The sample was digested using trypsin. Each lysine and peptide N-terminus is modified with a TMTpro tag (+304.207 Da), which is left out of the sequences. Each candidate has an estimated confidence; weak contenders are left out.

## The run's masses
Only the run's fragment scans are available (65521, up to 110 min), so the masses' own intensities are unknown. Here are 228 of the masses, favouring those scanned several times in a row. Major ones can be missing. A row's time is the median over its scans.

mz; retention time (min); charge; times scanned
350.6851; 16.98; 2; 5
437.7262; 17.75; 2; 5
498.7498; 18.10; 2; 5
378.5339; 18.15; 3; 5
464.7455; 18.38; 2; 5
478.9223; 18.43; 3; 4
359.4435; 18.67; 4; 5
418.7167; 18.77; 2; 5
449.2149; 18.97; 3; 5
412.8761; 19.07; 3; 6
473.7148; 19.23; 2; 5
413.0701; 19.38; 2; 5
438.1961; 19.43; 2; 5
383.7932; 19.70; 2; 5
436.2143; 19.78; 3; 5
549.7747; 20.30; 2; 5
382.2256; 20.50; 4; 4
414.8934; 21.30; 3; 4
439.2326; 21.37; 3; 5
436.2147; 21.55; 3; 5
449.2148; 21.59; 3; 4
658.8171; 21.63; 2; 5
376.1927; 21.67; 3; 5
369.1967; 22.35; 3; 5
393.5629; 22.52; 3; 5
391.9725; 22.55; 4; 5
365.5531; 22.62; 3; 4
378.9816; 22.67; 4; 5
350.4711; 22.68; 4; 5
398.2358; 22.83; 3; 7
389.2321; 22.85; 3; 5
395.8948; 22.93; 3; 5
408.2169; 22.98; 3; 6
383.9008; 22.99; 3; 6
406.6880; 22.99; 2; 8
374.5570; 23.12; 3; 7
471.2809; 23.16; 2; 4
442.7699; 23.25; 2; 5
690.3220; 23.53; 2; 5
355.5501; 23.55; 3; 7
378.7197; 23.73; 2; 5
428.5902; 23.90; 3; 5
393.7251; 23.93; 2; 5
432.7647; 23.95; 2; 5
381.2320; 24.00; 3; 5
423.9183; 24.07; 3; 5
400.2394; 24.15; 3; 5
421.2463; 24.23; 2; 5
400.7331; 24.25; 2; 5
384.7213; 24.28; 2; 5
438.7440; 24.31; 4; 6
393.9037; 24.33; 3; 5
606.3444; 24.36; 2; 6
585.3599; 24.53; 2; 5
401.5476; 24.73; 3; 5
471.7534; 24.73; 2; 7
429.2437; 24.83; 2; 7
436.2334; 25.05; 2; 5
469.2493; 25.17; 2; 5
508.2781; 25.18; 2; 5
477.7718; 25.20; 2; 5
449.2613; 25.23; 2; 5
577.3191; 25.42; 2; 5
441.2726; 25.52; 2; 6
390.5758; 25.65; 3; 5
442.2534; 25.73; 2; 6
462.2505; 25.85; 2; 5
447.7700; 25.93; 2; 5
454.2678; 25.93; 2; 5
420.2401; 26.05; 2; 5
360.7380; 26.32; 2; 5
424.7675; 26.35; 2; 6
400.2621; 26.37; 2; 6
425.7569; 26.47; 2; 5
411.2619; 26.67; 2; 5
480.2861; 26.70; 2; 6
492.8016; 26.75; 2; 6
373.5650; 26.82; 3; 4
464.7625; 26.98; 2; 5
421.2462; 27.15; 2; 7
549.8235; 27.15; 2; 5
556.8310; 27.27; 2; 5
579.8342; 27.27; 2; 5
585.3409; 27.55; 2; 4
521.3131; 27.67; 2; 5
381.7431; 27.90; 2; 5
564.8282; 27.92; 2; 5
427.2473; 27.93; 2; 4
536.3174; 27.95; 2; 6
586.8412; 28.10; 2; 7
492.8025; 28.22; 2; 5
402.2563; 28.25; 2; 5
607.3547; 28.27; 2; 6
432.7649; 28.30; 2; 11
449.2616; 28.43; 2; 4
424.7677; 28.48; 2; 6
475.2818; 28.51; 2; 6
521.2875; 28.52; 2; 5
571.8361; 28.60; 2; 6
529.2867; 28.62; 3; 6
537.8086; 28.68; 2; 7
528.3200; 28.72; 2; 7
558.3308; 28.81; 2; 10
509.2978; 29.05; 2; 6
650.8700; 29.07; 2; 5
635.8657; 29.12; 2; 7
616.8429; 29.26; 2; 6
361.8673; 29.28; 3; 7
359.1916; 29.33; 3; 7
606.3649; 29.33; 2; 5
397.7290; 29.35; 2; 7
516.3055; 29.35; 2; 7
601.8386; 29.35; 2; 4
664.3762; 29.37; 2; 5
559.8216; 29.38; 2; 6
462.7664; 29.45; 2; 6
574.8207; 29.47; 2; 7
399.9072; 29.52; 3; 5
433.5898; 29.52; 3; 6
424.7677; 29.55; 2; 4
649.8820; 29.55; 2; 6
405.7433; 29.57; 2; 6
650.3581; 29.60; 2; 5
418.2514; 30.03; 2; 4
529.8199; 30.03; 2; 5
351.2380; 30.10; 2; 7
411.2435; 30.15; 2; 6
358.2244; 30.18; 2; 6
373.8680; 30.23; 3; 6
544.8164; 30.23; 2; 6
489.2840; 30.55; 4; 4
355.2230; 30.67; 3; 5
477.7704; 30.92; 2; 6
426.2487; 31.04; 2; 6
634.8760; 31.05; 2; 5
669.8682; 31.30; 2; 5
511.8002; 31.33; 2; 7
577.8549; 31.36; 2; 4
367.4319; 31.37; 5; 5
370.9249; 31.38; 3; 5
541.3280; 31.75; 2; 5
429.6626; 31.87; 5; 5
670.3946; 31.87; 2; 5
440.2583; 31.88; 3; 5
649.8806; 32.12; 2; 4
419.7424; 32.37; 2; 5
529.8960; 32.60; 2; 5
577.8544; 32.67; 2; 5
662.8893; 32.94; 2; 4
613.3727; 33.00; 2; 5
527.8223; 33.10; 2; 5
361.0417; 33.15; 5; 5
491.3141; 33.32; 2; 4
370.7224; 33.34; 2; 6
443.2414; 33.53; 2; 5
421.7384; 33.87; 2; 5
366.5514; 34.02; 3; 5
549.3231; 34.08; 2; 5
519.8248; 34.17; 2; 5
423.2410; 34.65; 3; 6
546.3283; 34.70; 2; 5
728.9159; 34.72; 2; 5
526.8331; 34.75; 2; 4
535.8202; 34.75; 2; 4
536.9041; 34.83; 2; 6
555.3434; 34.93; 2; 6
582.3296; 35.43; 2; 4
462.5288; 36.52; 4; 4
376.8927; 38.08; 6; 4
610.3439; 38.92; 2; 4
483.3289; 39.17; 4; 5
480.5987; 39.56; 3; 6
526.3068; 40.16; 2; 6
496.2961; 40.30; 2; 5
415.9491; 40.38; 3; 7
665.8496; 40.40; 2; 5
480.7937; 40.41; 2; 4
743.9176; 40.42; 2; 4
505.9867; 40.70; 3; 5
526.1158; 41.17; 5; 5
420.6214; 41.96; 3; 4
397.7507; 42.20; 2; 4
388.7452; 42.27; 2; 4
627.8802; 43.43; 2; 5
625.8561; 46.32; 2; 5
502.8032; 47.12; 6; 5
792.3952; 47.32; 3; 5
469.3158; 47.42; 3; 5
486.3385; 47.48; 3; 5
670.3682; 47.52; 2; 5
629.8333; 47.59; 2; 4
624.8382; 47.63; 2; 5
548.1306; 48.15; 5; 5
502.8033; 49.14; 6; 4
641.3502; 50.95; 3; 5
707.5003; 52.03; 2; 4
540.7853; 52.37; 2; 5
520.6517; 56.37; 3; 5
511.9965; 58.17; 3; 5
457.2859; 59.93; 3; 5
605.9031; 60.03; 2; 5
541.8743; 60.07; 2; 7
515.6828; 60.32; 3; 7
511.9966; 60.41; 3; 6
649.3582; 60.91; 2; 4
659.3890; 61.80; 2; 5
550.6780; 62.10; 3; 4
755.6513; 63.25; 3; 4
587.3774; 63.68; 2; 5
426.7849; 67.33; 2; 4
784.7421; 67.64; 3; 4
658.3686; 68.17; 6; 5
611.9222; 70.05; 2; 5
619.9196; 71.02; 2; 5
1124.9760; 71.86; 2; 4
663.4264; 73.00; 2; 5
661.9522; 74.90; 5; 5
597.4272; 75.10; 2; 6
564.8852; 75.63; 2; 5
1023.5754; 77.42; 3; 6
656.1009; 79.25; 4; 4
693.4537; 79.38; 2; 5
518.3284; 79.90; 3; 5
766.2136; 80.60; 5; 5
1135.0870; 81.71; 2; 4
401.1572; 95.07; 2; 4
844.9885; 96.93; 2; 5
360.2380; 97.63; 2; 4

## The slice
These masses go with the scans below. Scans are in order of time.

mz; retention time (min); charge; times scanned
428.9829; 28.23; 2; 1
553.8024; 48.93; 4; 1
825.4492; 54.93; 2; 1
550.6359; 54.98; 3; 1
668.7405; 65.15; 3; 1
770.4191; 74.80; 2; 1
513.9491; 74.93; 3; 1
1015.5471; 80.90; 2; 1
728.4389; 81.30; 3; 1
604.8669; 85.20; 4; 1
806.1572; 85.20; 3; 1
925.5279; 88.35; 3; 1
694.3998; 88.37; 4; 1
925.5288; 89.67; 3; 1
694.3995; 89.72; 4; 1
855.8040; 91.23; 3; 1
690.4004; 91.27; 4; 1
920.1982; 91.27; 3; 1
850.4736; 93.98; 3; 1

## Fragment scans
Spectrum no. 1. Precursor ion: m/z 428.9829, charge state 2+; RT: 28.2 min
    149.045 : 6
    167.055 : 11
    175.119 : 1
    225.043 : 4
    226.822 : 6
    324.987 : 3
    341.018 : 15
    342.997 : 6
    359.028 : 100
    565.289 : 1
What it could be: no confident match

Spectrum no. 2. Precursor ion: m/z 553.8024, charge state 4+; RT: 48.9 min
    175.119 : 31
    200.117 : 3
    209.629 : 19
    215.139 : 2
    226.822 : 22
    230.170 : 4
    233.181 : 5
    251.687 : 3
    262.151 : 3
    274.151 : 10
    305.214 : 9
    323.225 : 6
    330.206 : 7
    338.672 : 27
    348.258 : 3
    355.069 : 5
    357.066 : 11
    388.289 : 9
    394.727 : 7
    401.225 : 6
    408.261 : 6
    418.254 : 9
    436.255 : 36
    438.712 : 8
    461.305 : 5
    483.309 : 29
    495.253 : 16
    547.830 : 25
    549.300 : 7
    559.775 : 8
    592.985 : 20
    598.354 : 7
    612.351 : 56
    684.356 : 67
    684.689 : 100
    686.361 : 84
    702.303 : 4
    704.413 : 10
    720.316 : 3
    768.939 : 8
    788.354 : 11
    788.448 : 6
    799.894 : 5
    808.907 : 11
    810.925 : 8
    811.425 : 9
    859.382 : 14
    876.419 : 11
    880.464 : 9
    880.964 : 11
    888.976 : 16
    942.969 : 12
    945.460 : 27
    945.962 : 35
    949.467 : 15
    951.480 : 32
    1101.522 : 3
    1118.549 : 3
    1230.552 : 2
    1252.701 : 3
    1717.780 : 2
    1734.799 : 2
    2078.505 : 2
What it could be:
  MPKEELAEEESRR, probability 99%
Labelled peaks:
y1: 175.119
y3++: 209.629
y4++: 274.151
tag ion: 305.214
y5++: 338.672
y3-NH3: 401.225
a1: 408.261
y3: 418.254
b1: 436.255
y7++: 438.712
b3++: 483.309
y8++: 495.253
b4++: 547.830
parent-H2O++++: 549.300
y9++: 559.775
y12+++: 592.985
b5++: 612.351
b7++: 704.413
b8++: 768.939
y6-NH3: 788.354
internal PKEE: 788.448
y7: 876.419
y12-NH3++: 880.464
y12-NH3++ M+1: 880.964
y12++: 888.976
y9-NH3: 1101.522
y9: 1118.549
y10-NH3: 1230.552

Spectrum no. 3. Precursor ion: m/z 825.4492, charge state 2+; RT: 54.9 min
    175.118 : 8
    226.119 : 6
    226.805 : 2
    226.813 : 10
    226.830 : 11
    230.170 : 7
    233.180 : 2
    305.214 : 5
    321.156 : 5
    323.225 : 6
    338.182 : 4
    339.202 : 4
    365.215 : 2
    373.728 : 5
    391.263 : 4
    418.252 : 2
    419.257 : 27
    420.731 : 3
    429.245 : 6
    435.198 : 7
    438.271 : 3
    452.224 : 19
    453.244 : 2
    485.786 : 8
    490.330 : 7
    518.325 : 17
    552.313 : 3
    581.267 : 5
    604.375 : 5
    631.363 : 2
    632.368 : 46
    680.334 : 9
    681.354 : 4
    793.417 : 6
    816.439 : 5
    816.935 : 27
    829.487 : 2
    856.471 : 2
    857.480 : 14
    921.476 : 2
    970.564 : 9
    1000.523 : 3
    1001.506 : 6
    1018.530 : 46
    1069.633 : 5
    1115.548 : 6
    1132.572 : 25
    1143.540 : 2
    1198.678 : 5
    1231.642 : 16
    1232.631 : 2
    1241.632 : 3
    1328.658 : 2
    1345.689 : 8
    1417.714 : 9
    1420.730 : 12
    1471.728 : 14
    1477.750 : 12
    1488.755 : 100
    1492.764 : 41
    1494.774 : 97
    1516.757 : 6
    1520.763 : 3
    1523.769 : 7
What it could be:
  NVNPQIVENYR, probability 99%
Labelled peaks:
y1: 175.118
internal PQ: 226.119
tag ion: 305.214
y2-NH3: 321.156
y2: 338.182
internal PQI: 339.202
a1: 391.263
b1: 419.257
y3-NH3: 435.198
internal PQIV: 438.271
y3: 452.224
internal NPQI: 453.244
a2: 490.330
b2: 518.325
y4: 581.267
a3: 604.375
b3: 632.368
y5: 680.334
internal PQIVEN: 681.354
y6: 793.417
parent-H2O++: 816.439
parent-NH3++: 816.935
a5: 829.487
b5: 857.480
y7: 921.476
b6: 970.564
y8-H2O: 1000.523
y8-NH3: 1001.506
y8: 1018.530
b7: 1069.633
y9-NH3: 1115.548
y9: 1132.572
b8: 1198.678
y10: 1231.642

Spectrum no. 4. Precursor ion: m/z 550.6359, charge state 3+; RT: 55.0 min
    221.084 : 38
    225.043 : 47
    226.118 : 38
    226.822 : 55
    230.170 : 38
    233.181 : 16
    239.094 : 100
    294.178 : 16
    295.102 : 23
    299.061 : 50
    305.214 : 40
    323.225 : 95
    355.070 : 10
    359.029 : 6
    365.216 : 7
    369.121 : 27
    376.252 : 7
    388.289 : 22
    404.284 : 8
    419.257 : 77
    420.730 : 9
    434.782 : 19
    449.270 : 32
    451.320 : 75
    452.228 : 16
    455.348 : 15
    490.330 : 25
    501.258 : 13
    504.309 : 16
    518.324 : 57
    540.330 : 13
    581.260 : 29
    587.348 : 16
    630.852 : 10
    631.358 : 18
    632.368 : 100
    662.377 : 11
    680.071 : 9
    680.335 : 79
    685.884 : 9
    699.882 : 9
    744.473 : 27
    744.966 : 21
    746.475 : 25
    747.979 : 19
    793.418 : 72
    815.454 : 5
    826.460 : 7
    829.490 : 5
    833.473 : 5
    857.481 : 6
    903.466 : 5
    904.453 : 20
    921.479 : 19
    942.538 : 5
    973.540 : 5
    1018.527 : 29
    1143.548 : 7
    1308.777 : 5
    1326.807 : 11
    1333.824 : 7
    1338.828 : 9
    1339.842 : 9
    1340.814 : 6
The same neutral mass as scan 3, at another charge and at about the same time. Shared peaks include that scan's b3, b5, y3, y4, y5, y6, y7 and y8.
What it could be:
  NVNPQIVENYR, probability 99%
Labelled peaks:
tag ion: 305.214
b1: 419.257
y3: 452.228
a2: 490.330
y8-NH3++: 501.258
b2: 518.324
y4: 581.260
b3: 632.368
y5: 680.335
y6: 793.418
b5: 857.481
y7-H2O: 903.466
y7-NH3: 904.453
y7: 921.479
y8: 1018.527

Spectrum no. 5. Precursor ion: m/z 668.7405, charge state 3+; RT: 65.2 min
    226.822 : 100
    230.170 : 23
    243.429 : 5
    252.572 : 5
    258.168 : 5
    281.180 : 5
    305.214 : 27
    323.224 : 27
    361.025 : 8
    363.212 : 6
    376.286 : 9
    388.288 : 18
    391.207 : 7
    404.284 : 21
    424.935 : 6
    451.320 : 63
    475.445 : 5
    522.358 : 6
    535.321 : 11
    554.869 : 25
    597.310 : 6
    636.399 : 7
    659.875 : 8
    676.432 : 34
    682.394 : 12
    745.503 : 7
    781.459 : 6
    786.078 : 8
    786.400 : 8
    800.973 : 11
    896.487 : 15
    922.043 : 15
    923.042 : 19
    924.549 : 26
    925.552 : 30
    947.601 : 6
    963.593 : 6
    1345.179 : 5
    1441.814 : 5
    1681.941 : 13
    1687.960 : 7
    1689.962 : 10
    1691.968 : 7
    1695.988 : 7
What it could be:
  VMFVDKPQK, probability 95%
Labelled peaks:
tag ion: 305.214
a1: 376.286
b1: 404.284
y1: 451.320
b2: 535.321
y4++: 554.869
y3: 676.432
b3: 682.394
b4: 781.459
y8++: 800.973
b5: 896.487

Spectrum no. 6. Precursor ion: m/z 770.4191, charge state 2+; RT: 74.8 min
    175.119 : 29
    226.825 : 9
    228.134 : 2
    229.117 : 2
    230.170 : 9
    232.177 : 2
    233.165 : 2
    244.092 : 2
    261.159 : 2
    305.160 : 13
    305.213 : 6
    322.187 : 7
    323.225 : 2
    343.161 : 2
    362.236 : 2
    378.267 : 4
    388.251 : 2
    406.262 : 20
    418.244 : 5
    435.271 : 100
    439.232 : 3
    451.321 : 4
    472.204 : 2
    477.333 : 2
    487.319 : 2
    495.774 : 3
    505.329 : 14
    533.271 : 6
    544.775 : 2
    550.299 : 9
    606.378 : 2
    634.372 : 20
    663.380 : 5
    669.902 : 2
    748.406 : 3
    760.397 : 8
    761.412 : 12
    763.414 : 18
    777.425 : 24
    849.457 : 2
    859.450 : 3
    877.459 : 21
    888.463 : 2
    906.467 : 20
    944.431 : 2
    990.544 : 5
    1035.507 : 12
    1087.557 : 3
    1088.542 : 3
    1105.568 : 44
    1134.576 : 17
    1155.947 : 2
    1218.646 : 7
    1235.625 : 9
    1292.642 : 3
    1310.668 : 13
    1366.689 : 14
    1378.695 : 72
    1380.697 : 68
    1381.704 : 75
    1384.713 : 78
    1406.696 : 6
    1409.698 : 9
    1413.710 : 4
What it could be:
  TVEENLDLFR, probability 99%
Labelled peaks:
y1: 175.119
internal NL: 228.134
internal VE: 229.117
internal LF-CO: 233.165
internal EN: 244.092
internal LF: 261.159
y2-NH3: 305.160
tag ion: 305.213
y2: 322.187
internal NLD: 343.161
a1: 378.267
b1: 406.262
y3-NH3: 418.244
y3: 435.271
internal VEEN: 472.204
a2: 477.333
b2-H2O: 487.319
b2: 505.329
y4-NH3: 533.271
y4: 550.299
a3: 606.378
b3: 634.372
y5: 663.380
y6-NH3: 760.397
parent-H2O++: 761.412
b4: 763.414
y6: 777.425
a5: 849.457
b5-H2O: 859.450
b5: 877.459
y7-H2O: 888.463
y7: 906.467
b6: 990.544
y8: 1035.507
b7-H2O: 1087.557
b7-NH3: 1088.542
b7: 1105.568
y9: 1134.576
b8: 1218.646

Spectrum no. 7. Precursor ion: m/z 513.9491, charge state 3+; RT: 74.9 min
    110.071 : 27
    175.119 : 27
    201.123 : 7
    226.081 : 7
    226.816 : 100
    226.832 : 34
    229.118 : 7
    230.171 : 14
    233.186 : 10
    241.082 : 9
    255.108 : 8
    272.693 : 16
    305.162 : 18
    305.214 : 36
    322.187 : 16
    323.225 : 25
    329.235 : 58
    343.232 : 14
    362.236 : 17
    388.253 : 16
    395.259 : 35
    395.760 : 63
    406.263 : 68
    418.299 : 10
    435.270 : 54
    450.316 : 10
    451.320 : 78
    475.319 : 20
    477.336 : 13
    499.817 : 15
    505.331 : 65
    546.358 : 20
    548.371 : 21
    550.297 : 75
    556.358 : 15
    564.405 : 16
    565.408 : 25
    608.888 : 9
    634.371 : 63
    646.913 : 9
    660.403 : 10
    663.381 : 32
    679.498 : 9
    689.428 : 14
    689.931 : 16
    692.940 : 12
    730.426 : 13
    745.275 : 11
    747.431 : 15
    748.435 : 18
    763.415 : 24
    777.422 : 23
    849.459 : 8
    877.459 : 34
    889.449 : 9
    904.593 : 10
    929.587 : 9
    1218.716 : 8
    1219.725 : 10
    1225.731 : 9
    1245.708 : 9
Same neutral mass as scan 6, at another charge and at about the same time. The peaks in common include that scan's b4, b5, y1, y2, y3, y4, y5 and y6.
What it could be:
  TVEENLDLFR, probability 99%
Labelled peaks:
y1: 175.119
y2-NH3: 305.162
tag ion: 305.214
y2: 322.187
b1: 406.263
y3: 435.270
a2: 477.336
b2: 505.331
y4: 550.297
b3: 634.371
y5: 663.381
b4: 763.415
y6: 777.422
a5: 849.459
b5: 877.459

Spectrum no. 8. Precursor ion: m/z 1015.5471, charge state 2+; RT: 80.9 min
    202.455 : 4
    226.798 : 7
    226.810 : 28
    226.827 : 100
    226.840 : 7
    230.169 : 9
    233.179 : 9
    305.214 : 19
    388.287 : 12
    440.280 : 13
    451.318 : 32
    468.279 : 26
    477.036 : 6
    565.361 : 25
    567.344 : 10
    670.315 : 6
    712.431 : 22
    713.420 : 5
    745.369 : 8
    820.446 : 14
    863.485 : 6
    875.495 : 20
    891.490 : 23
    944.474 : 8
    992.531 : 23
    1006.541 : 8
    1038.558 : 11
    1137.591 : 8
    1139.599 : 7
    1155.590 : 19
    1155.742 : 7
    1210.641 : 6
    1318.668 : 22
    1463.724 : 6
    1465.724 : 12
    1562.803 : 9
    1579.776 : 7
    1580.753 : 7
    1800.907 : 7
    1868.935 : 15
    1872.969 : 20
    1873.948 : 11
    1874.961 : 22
What it could be:
  YVD[-18.0106]VGATYYFNK, probability 85%
Labelled peaks:
tag ion: 305.214
a1: 440.280
y1: 451.318
b1: 468.279
y2: 565.361
b2: 567.344
y3: 712.431
b5: 820.446
y4: 875.495
b6: 891.490
b7: 992.531
parent-H2O++: 1006.541
y5: 1038.558
b8-H2O: 1137.591
y6: 1139.599
b8: 1155.590
y7: 1210.641
b9: 1318.668
y10: 1463.724
b10: 1465.724
y11: 1562.803
b11: 1579.776

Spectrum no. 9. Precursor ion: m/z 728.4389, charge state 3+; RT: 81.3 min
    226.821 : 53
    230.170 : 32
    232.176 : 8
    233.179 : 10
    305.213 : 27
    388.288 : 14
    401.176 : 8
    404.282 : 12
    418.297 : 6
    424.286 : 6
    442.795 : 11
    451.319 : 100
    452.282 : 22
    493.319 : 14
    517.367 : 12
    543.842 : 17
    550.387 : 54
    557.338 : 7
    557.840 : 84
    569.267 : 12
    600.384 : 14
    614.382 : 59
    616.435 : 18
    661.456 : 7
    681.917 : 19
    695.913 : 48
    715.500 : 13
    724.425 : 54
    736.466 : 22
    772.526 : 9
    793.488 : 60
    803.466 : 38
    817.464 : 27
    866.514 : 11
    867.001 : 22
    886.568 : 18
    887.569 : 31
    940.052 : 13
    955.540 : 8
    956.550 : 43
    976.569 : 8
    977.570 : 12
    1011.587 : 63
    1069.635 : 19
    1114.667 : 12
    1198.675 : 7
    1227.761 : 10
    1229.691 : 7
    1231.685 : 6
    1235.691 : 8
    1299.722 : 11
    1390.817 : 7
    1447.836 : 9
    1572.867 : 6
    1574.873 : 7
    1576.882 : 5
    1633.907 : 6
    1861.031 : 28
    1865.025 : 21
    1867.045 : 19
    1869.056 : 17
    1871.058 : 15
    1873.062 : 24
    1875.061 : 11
What it could be:
  FKTELYGWVK, probability 99%
Labelled peaks:
tag ion: 305.213
a1: 424.286
b2++: 442.795
y1: 451.319
b1: 452.282
b3++: 493.319
y2: 550.387
b4++: 557.840
b5++: 614.382
b6++: 695.913
b7++: 724.425
y3: 736.466
y4: 793.488
b8++: 817.464
y9++: 866.514
b9++: 867.001
y5: 956.550
y6: 1069.635
b4: 1114.667
y7: 1198.675
b5: 1227.761
y8: 1299.722
b6: 1390.817
b7: 1447.836
b8: 1633.907

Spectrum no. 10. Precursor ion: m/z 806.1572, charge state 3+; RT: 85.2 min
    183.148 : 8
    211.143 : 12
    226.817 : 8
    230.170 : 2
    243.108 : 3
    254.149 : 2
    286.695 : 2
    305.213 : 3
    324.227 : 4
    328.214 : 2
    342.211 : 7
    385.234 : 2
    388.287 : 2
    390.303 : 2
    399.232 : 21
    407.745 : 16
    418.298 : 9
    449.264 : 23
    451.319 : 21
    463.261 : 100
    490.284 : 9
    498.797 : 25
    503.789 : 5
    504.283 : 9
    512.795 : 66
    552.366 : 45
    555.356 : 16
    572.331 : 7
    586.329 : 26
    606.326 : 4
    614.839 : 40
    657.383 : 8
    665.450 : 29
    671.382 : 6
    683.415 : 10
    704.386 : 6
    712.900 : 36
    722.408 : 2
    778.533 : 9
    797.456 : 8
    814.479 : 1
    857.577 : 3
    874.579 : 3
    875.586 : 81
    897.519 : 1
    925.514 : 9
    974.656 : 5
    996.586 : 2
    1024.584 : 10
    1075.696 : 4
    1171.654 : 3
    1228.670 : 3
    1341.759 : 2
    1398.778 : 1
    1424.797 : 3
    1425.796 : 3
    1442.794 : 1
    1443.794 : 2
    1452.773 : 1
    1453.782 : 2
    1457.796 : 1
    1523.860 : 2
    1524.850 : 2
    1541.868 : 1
What it could be:
  LHQNQVFGLTVPLITK, probability 99%
Labelled peaks:
internal PL-CO: 183.148
internal PL: 211.143
internal QN: 243.108
tag ion: 305.213
y3-H2O++: 324.227
b3++: 342.211
a1: 390.303
b4++: 399.232
b1: 418.298
y1: 451.319
b5++: 463.261
b6-H2O++: 503.789
b6-NH3++: 504.283
b6++: 512.795
y2: 552.366
b2: 555.356
b7++: 586.329
b8-NH3++: 606.326
b8++: 614.839
y3: 665.450
b9++: 671.382
b3: 683.415
b10-H2O++: 712.900
y4: 778.533
b4: 797.456
y5-H2O: 857.577
y5: 875.586
a5: 897.519
b5: 925.514
y6: 974.656
a6: 996.586
b6: 1024.584
y7: 1075.696
b7: 1171.654
b8: 1228.670
b9: 1341.759
b10-H2O: 1424.797
b10-H2O M+1: 1425.796
b10: 1442.794
b10 M+1: 1443.794
b11-H2O: 1523.860
b11-NH3: 1524.850
b11: 1541.868

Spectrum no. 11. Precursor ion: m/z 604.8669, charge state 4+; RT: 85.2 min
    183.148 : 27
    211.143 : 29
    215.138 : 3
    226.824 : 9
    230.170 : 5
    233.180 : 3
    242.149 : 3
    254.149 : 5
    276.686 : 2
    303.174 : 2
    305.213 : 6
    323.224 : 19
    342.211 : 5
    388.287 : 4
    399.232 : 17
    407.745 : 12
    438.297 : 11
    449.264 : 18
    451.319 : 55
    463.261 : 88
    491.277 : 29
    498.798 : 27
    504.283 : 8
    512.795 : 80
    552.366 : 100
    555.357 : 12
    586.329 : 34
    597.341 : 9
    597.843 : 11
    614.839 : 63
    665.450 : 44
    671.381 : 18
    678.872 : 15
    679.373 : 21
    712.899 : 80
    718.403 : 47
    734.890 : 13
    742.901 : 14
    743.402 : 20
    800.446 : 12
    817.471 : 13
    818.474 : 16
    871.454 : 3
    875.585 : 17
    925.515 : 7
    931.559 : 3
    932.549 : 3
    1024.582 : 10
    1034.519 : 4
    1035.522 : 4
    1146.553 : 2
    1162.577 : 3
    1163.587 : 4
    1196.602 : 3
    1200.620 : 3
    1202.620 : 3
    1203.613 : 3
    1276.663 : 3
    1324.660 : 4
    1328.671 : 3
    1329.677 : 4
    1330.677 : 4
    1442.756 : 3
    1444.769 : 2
The same neutral mass as scan 10, in a different charge state and at about the same time. Shared peaks include scan 10's b6++, b7++, b8++, b9++, y1, y2, y3 and y5.
What it could be:
  LHQNQVFGLTVPLITK, probability 99%
Labelled peaks:
internal PL-CO: 183.148
internal PL: 211.143
internal LT: 215.138
y2++: 276.686
tag ion: 305.213
b3++: 342.211
b4++: 399.232
y5++: 438.297
y1: 451.319
b5++: 463.261
b6-NH3++: 504.283
b6++: 512.795
y2: 552.366
b2: 555.357
b7++: 586.329
b8++: 614.839
y3: 665.450
b9++: 671.381
b10-H2O++: 712.899
y5: 875.585
b5: 925.515
y14++: 931.559
b6: 1024.582

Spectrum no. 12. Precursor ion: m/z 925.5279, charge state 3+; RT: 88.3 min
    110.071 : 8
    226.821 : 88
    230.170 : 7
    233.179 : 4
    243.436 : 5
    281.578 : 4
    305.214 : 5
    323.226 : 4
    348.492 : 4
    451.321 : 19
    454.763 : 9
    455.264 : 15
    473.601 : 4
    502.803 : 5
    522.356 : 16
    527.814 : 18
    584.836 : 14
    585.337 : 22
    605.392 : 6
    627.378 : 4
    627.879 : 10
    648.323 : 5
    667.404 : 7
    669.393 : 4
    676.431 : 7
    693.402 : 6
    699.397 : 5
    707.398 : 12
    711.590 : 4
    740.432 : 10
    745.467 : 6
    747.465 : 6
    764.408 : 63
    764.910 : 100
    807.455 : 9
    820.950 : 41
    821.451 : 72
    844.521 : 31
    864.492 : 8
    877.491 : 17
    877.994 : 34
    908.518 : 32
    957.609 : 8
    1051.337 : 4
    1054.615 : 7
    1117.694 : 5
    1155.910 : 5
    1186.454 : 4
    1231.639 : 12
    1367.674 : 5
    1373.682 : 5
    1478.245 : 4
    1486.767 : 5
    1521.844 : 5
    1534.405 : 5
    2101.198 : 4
What it could be:
  MKADNPFDLLLPAAM[+15.9949]AK, probability 99%
Labelled peaks:
tag ion: 305.214
y1: 451.321
y6++: 454.763
y2: 522.356
b4++: 527.814
b5++: 584.836
y3-CH4SO: 605.392
y3: 669.393
y4-CH4SO: 676.431
y4: 740.432
y5-CH4SO: 747.465
b8++: 764.408
b8++ M+1: 764.910
b9++: 820.950
b9++ M+1: 821.451
y6-CH4SO: 844.521
b10++: 877.491
b10++ M+1: 877.994
y6: 908.518
y7-CH4SO: 957.609
b4: 1054.615

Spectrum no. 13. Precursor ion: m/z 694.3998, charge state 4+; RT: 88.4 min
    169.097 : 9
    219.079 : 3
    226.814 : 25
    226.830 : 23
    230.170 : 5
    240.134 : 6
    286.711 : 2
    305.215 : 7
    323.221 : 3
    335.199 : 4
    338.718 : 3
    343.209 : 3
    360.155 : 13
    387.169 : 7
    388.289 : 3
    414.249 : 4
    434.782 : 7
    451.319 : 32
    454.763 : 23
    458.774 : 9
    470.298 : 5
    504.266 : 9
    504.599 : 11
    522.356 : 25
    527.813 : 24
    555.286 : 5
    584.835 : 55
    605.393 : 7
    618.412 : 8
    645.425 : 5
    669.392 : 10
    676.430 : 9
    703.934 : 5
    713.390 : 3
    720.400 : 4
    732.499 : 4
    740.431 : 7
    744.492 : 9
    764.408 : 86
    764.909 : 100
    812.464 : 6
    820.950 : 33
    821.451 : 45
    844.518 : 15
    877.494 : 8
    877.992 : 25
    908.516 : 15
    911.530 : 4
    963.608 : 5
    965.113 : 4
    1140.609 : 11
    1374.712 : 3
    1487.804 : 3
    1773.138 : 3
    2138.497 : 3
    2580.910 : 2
The same neutral mass as scan 12, at another charge and at about the same time. Recurring here: scan 12's b9++, b10++, y1, y2, y3, y4, y6 and y6++.
What it could be:
  MKADNPFDLLLPAAM[+15.9949]AK, probability 99%
Labelled peaks:
internal PA: 169.097
internal AM[+15.9949]: 219.079
internal PAA: 240.134
tag ion: 305.215
y3++: 335.199
internal PFD: 360.155
internal PAAM[+15.9949]: 387.169
b2++: 434.782
y1: 451.319
y6++: 454.763
b3++: 470.298
y2: 522.356
b4++: 527.813
b5++: 584.835
y3-CH4SO: 605.393
y3: 669.392
y4-CH4SO: 676.430
y4: 740.431
b8++: 764.408
b8++ M+1: 764.909
b9++: 820.950
b9++ M+1: 821.451
y6-CH4SO: 844.518
b10++: 877.494
y6: 908.516
Further peaks fit a co-eluting peptide: NILVVVPSHVFGEVLR, charge 3, m/z 694.75; its peaks: b3 645.425, y6 720.400, b4 744.492, y10 1140.609

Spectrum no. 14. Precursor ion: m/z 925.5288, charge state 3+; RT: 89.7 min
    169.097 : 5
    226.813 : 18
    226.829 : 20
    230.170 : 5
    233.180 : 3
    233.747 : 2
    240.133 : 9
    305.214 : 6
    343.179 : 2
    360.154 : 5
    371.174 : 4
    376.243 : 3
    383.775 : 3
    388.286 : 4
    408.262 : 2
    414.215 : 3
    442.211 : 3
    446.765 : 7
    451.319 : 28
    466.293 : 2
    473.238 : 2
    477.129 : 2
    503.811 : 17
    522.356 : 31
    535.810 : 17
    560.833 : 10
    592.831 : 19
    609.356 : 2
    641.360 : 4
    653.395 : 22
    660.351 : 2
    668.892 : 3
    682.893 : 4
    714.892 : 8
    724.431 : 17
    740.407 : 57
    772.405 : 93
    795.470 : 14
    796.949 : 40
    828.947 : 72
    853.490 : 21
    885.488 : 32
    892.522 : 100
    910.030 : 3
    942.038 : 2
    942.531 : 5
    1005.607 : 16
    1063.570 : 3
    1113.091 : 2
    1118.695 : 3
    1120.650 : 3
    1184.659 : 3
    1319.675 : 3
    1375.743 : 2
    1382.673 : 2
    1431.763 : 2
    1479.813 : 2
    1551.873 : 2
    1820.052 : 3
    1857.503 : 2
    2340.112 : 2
What it could be:
  M[+15.9949]KADNPFDLLLPAAMAK, probability 99%
Labelled peaks:
internal PA: 169.097
internal PAA: 240.133
tag ion: 305.214
internal PFD: 360.154
internal PAAM: 371.174
internal PAAMA: 442.211
y6++: 446.765
y1: 451.319
internal PFDL: 473.238
y2: 522.356
b4++: 535.810
b5++: 592.831
b6++: 641.360
y3: 653.395
b7++: 714.892
y4: 724.431
b8++: 772.405
y5: 795.470
b9++: 828.947
b10++: 885.488
y6: 892.522
b11++: 942.038
y7: 1005.607
y8: 1118.695
b5: 1184.659
b8-CH4SO: 1479.813

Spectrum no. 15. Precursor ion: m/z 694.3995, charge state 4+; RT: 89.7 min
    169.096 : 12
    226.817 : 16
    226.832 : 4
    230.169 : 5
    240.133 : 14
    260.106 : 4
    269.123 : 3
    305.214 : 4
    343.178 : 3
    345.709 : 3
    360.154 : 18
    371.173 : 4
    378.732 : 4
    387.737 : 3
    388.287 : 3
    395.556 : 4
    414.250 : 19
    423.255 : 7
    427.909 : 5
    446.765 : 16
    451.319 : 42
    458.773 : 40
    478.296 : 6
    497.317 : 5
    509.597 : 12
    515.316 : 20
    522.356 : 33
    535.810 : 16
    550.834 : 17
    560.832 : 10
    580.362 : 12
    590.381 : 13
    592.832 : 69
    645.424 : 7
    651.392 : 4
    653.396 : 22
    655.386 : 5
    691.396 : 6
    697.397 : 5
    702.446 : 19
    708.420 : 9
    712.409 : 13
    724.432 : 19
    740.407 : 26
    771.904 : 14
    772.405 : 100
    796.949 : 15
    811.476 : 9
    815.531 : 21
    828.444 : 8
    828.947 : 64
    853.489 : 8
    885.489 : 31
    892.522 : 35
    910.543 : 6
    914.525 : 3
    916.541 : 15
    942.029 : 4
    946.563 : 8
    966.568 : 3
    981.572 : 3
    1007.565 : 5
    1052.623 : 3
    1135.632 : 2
Same neutral mass as scan 14, at another charge and at about the same time. Recurring here: scan 14's b10++, b11++, y1, y2, y3, y4, y6 and y6++.
What it could be:
  M[+15.9949]KADNPFDLLLPAAMAK, probability 99%
Labelled peaks:
internal PA: 169.096
internal PAA: 240.133
tag ion: 305.214
internal PFD: 360.154
internal PAAM: 371.173
y6++: 446.765
y1: 451.319
b3++: 478.296
y2: 522.356
b4++: 535.810
b5++: 592.832
y3: 653.396
y4: 724.432
b8++: 772.405
b9++: 828.947
b10++: 885.489
y6: 892.522
b11++: 942.029

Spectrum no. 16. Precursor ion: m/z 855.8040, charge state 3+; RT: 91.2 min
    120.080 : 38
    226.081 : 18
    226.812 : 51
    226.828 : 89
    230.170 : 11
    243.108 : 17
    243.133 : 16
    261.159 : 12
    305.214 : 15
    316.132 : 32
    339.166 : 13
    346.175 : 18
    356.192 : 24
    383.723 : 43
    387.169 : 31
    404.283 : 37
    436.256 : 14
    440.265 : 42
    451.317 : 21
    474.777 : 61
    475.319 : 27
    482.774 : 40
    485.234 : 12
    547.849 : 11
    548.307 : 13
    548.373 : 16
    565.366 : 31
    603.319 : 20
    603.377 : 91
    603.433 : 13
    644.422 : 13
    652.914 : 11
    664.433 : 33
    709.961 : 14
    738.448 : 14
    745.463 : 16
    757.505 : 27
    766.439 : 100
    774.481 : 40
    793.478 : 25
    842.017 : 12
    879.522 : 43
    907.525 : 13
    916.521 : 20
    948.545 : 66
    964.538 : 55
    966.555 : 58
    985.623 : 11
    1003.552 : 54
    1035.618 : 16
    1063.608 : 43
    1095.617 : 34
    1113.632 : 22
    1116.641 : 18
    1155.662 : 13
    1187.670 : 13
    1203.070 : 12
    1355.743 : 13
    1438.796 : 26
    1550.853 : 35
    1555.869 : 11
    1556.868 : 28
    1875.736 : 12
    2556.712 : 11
What it could be:
  FLVENGVPAM[+15.9949]AISSLLTQAQR, probability 99%
Labelled peaks:
F immonium: 120.080
tag ion: 305.214
internal PAM[+15.9949]: 316.132
internal PAM[+15.9949]A: 387.169
b2: 565.366
y5: 603.319
b3: 664.433
b4: 793.478
a5: 879.522
b5: 907.525
y8: 916.521
b6: 964.538
y9: 1003.552
a7: 1035.618
b7: 1063.608
y10: 1116.641
y11: 1187.670
y14-CH4SO: 1438.796

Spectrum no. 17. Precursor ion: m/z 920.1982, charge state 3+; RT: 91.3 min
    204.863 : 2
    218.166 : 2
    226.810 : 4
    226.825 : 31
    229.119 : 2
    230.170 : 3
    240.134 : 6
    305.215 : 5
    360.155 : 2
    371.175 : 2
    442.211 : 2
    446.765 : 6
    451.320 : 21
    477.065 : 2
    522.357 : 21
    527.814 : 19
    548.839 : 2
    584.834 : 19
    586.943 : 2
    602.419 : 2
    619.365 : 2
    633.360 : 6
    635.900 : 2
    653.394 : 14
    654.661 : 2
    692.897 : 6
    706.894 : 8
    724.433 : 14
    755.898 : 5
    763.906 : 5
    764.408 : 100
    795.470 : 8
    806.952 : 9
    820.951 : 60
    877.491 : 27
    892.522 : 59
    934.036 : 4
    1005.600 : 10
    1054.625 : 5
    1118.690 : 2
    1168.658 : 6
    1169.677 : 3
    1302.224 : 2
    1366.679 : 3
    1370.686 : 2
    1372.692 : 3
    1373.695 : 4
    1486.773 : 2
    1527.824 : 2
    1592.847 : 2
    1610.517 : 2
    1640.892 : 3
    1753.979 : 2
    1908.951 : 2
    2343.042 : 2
Against scan 12, the neutral mass is about 15.99 Da lighter. Shared peaks include scan 12's b4, b4++, b5++, b8++, b9++, b10++, y1 and y2. Moved by the same mass, divided by the ion's charge: scan 12's y3 to 653.394, y4 to 724.433, y6 to 892.522, y6++ to 446.765.
What it could be:
  MKADNPFDLLLPAAMAK, probability 99%
Labelled peaks:
internal DL: 229.119
internal PAA: 240.134
tag ion: 305.215
internal PFD: 360.155
internal PAAM: 371.175
internal PAAMA: 442.211
y6++: 446.765
y1: 451.320
y2: 522.357
b4++: 527.814
b5++: 584.834
b6++: 633.360
y3: 653.394
b7++: 706.894
y4: 724.433
b8-NH3++: 755.898
b8++: 764.408
y5: 795.470
b9++: 820.951
b10++: 877.491
y6: 892.522
b11++: 934.036
y7: 1005.600
b4: 1054.625
y8: 1118.690
b5: 1168.658
b9: 1640.892
b10: 1753.979

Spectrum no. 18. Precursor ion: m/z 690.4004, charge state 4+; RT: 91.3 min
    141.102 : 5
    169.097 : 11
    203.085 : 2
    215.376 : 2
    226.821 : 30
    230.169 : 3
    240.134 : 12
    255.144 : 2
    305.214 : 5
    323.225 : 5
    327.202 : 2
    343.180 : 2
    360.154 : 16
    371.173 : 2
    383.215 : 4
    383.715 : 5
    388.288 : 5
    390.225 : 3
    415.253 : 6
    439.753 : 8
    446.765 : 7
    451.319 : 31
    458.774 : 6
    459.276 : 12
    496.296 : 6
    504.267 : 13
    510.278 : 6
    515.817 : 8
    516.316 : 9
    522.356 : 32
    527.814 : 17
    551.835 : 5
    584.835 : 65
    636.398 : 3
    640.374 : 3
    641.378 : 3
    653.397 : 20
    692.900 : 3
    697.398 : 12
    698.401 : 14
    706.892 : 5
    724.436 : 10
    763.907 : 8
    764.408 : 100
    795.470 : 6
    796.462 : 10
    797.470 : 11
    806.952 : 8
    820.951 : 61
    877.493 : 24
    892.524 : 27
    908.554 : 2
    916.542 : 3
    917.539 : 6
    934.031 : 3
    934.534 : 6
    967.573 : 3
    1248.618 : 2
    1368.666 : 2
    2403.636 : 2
Same neutral mass as scan 17, at another charge and at about the same time. Shared peaks include scan 17's b11++, y1, y2, y3, y4, y5, y6 and y6++.
What it could be:
  MKADNPFDLLLPAAMAK, probability 99%
Labelled peaks:
internal PA-CO: 141.102
internal PA: 169.097
internal AM: 203.085
internal PAA: 240.134
tag ion: 305.214
y3++: 327.202
internal PFD: 360.154
internal PAAM: 371.173
y6++: 446.765
y1: 451.319
y2: 522.356
b4++: 527.814
b5++: 584.835
y3: 653.397
b7++: 706.892
y4: 724.436
b8++: 764.408
y5: 795.470
b9++: 820.951
b10++: 877.493
y6: 892.524
b11++: 934.031
b11++ M+1: 934.534
Further peaks fit a co-eluting peptide: ALTPSAALAAVVGASPLPR, charge 3, m/z 689.41; its peaks: y6 640.374, y7 697.398, y8 796.462, b7 916.542

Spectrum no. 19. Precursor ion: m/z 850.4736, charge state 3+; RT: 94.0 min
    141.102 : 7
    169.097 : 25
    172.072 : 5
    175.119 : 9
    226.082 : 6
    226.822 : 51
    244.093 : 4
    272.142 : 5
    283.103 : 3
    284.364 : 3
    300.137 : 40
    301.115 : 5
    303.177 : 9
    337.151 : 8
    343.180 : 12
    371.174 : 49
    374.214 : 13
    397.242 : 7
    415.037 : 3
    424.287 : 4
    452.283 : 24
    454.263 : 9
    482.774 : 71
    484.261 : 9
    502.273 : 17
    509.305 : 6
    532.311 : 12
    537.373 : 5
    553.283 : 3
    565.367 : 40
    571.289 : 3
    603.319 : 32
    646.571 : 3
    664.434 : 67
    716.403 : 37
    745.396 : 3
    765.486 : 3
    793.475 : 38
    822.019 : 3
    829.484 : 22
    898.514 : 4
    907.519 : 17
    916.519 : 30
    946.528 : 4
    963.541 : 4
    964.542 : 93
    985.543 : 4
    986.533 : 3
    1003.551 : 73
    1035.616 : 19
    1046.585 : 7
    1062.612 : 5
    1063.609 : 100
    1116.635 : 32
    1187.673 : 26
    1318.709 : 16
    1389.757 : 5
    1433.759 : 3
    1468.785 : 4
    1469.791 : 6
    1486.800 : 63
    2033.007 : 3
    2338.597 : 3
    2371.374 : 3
Compared with scan 16, this peptide measures about 15.99 Da lighter. Recurring here: scan 16's b5, b6, b7, y5, y8, y9, y10 and y11.
What it could be:
  FLVENGVPAMAISSLLTQAQR, probability 99%
Labelled peaks:
internal PA-CO: 141.102
internal PA: 169.097
internal NG: 172.072
y1: 175.119
internal EN-H2O: 226.082
internal EN: 244.093
internal ENG-H2O: 283.103
internal PAM: 300.137
internal ENG: 301.115
y2: 303.177
internal PAMA: 371.174
y3: 374.214
a1: 424.287
b1: 452.283
y4-H2O: 484.261
y4: 502.273
a2: 537.373
b2: 565.367
internal PAMAIS: 571.289
y5: 603.319
b3: 664.434
y6: 716.403
a4: 765.486
b4: 793.475
y7: 829.484
y8-H2O: 898.514
b5: 907.519
y8: 916.519
b6-H2O: 946.528
b6: 964.542
y9-H2O: 985.543
y9-NH3: 986.533
y9: 1003.551
a7: 1035.616
b7-NH3: 1046.585
b7: 1063.609
y10: 1116.635
y11: 1187.673
y12: 1318.709
y13: 1389.757
y14-H2O: 1468.785
y14-H2O M+1: 1469.791
y14: 1486.800

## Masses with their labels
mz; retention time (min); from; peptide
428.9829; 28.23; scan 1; no label
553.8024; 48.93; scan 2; MPKEELAEEESRR
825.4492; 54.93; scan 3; NVNPQIVENYR
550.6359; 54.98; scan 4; NVNPQIVENYR
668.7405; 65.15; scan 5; VMFVDKPQK
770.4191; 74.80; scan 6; TVEENLDLFR
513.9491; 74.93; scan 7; TVEENLDLFR
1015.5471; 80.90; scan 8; YVD[-18.0106]VGATYYFNK
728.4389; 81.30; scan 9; FKTELYGWVK
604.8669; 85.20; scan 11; LHQNQVFGLTVPLITK
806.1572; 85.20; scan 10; LHQNQVFGLTVPLITK
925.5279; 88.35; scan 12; MKADNPFDLLLPAAM[+15.9949]AK
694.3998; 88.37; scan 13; MKADNPFDLLLPAAM[+15.9949]AK
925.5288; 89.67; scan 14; M[+15.9949]KADNPFDLLLPAAMAK
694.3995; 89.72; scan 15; M[+15.9949]KADNPFDLLLPAAMAK
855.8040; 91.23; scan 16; FLVENGVPAM[+15.9949]AISSLLTQAQR
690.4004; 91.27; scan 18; MKADNPFDLLLPAAMAK
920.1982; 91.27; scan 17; MKADNPFDLLLPAAMAK
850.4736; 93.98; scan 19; FLVENGVPAMAISSLLTQAQR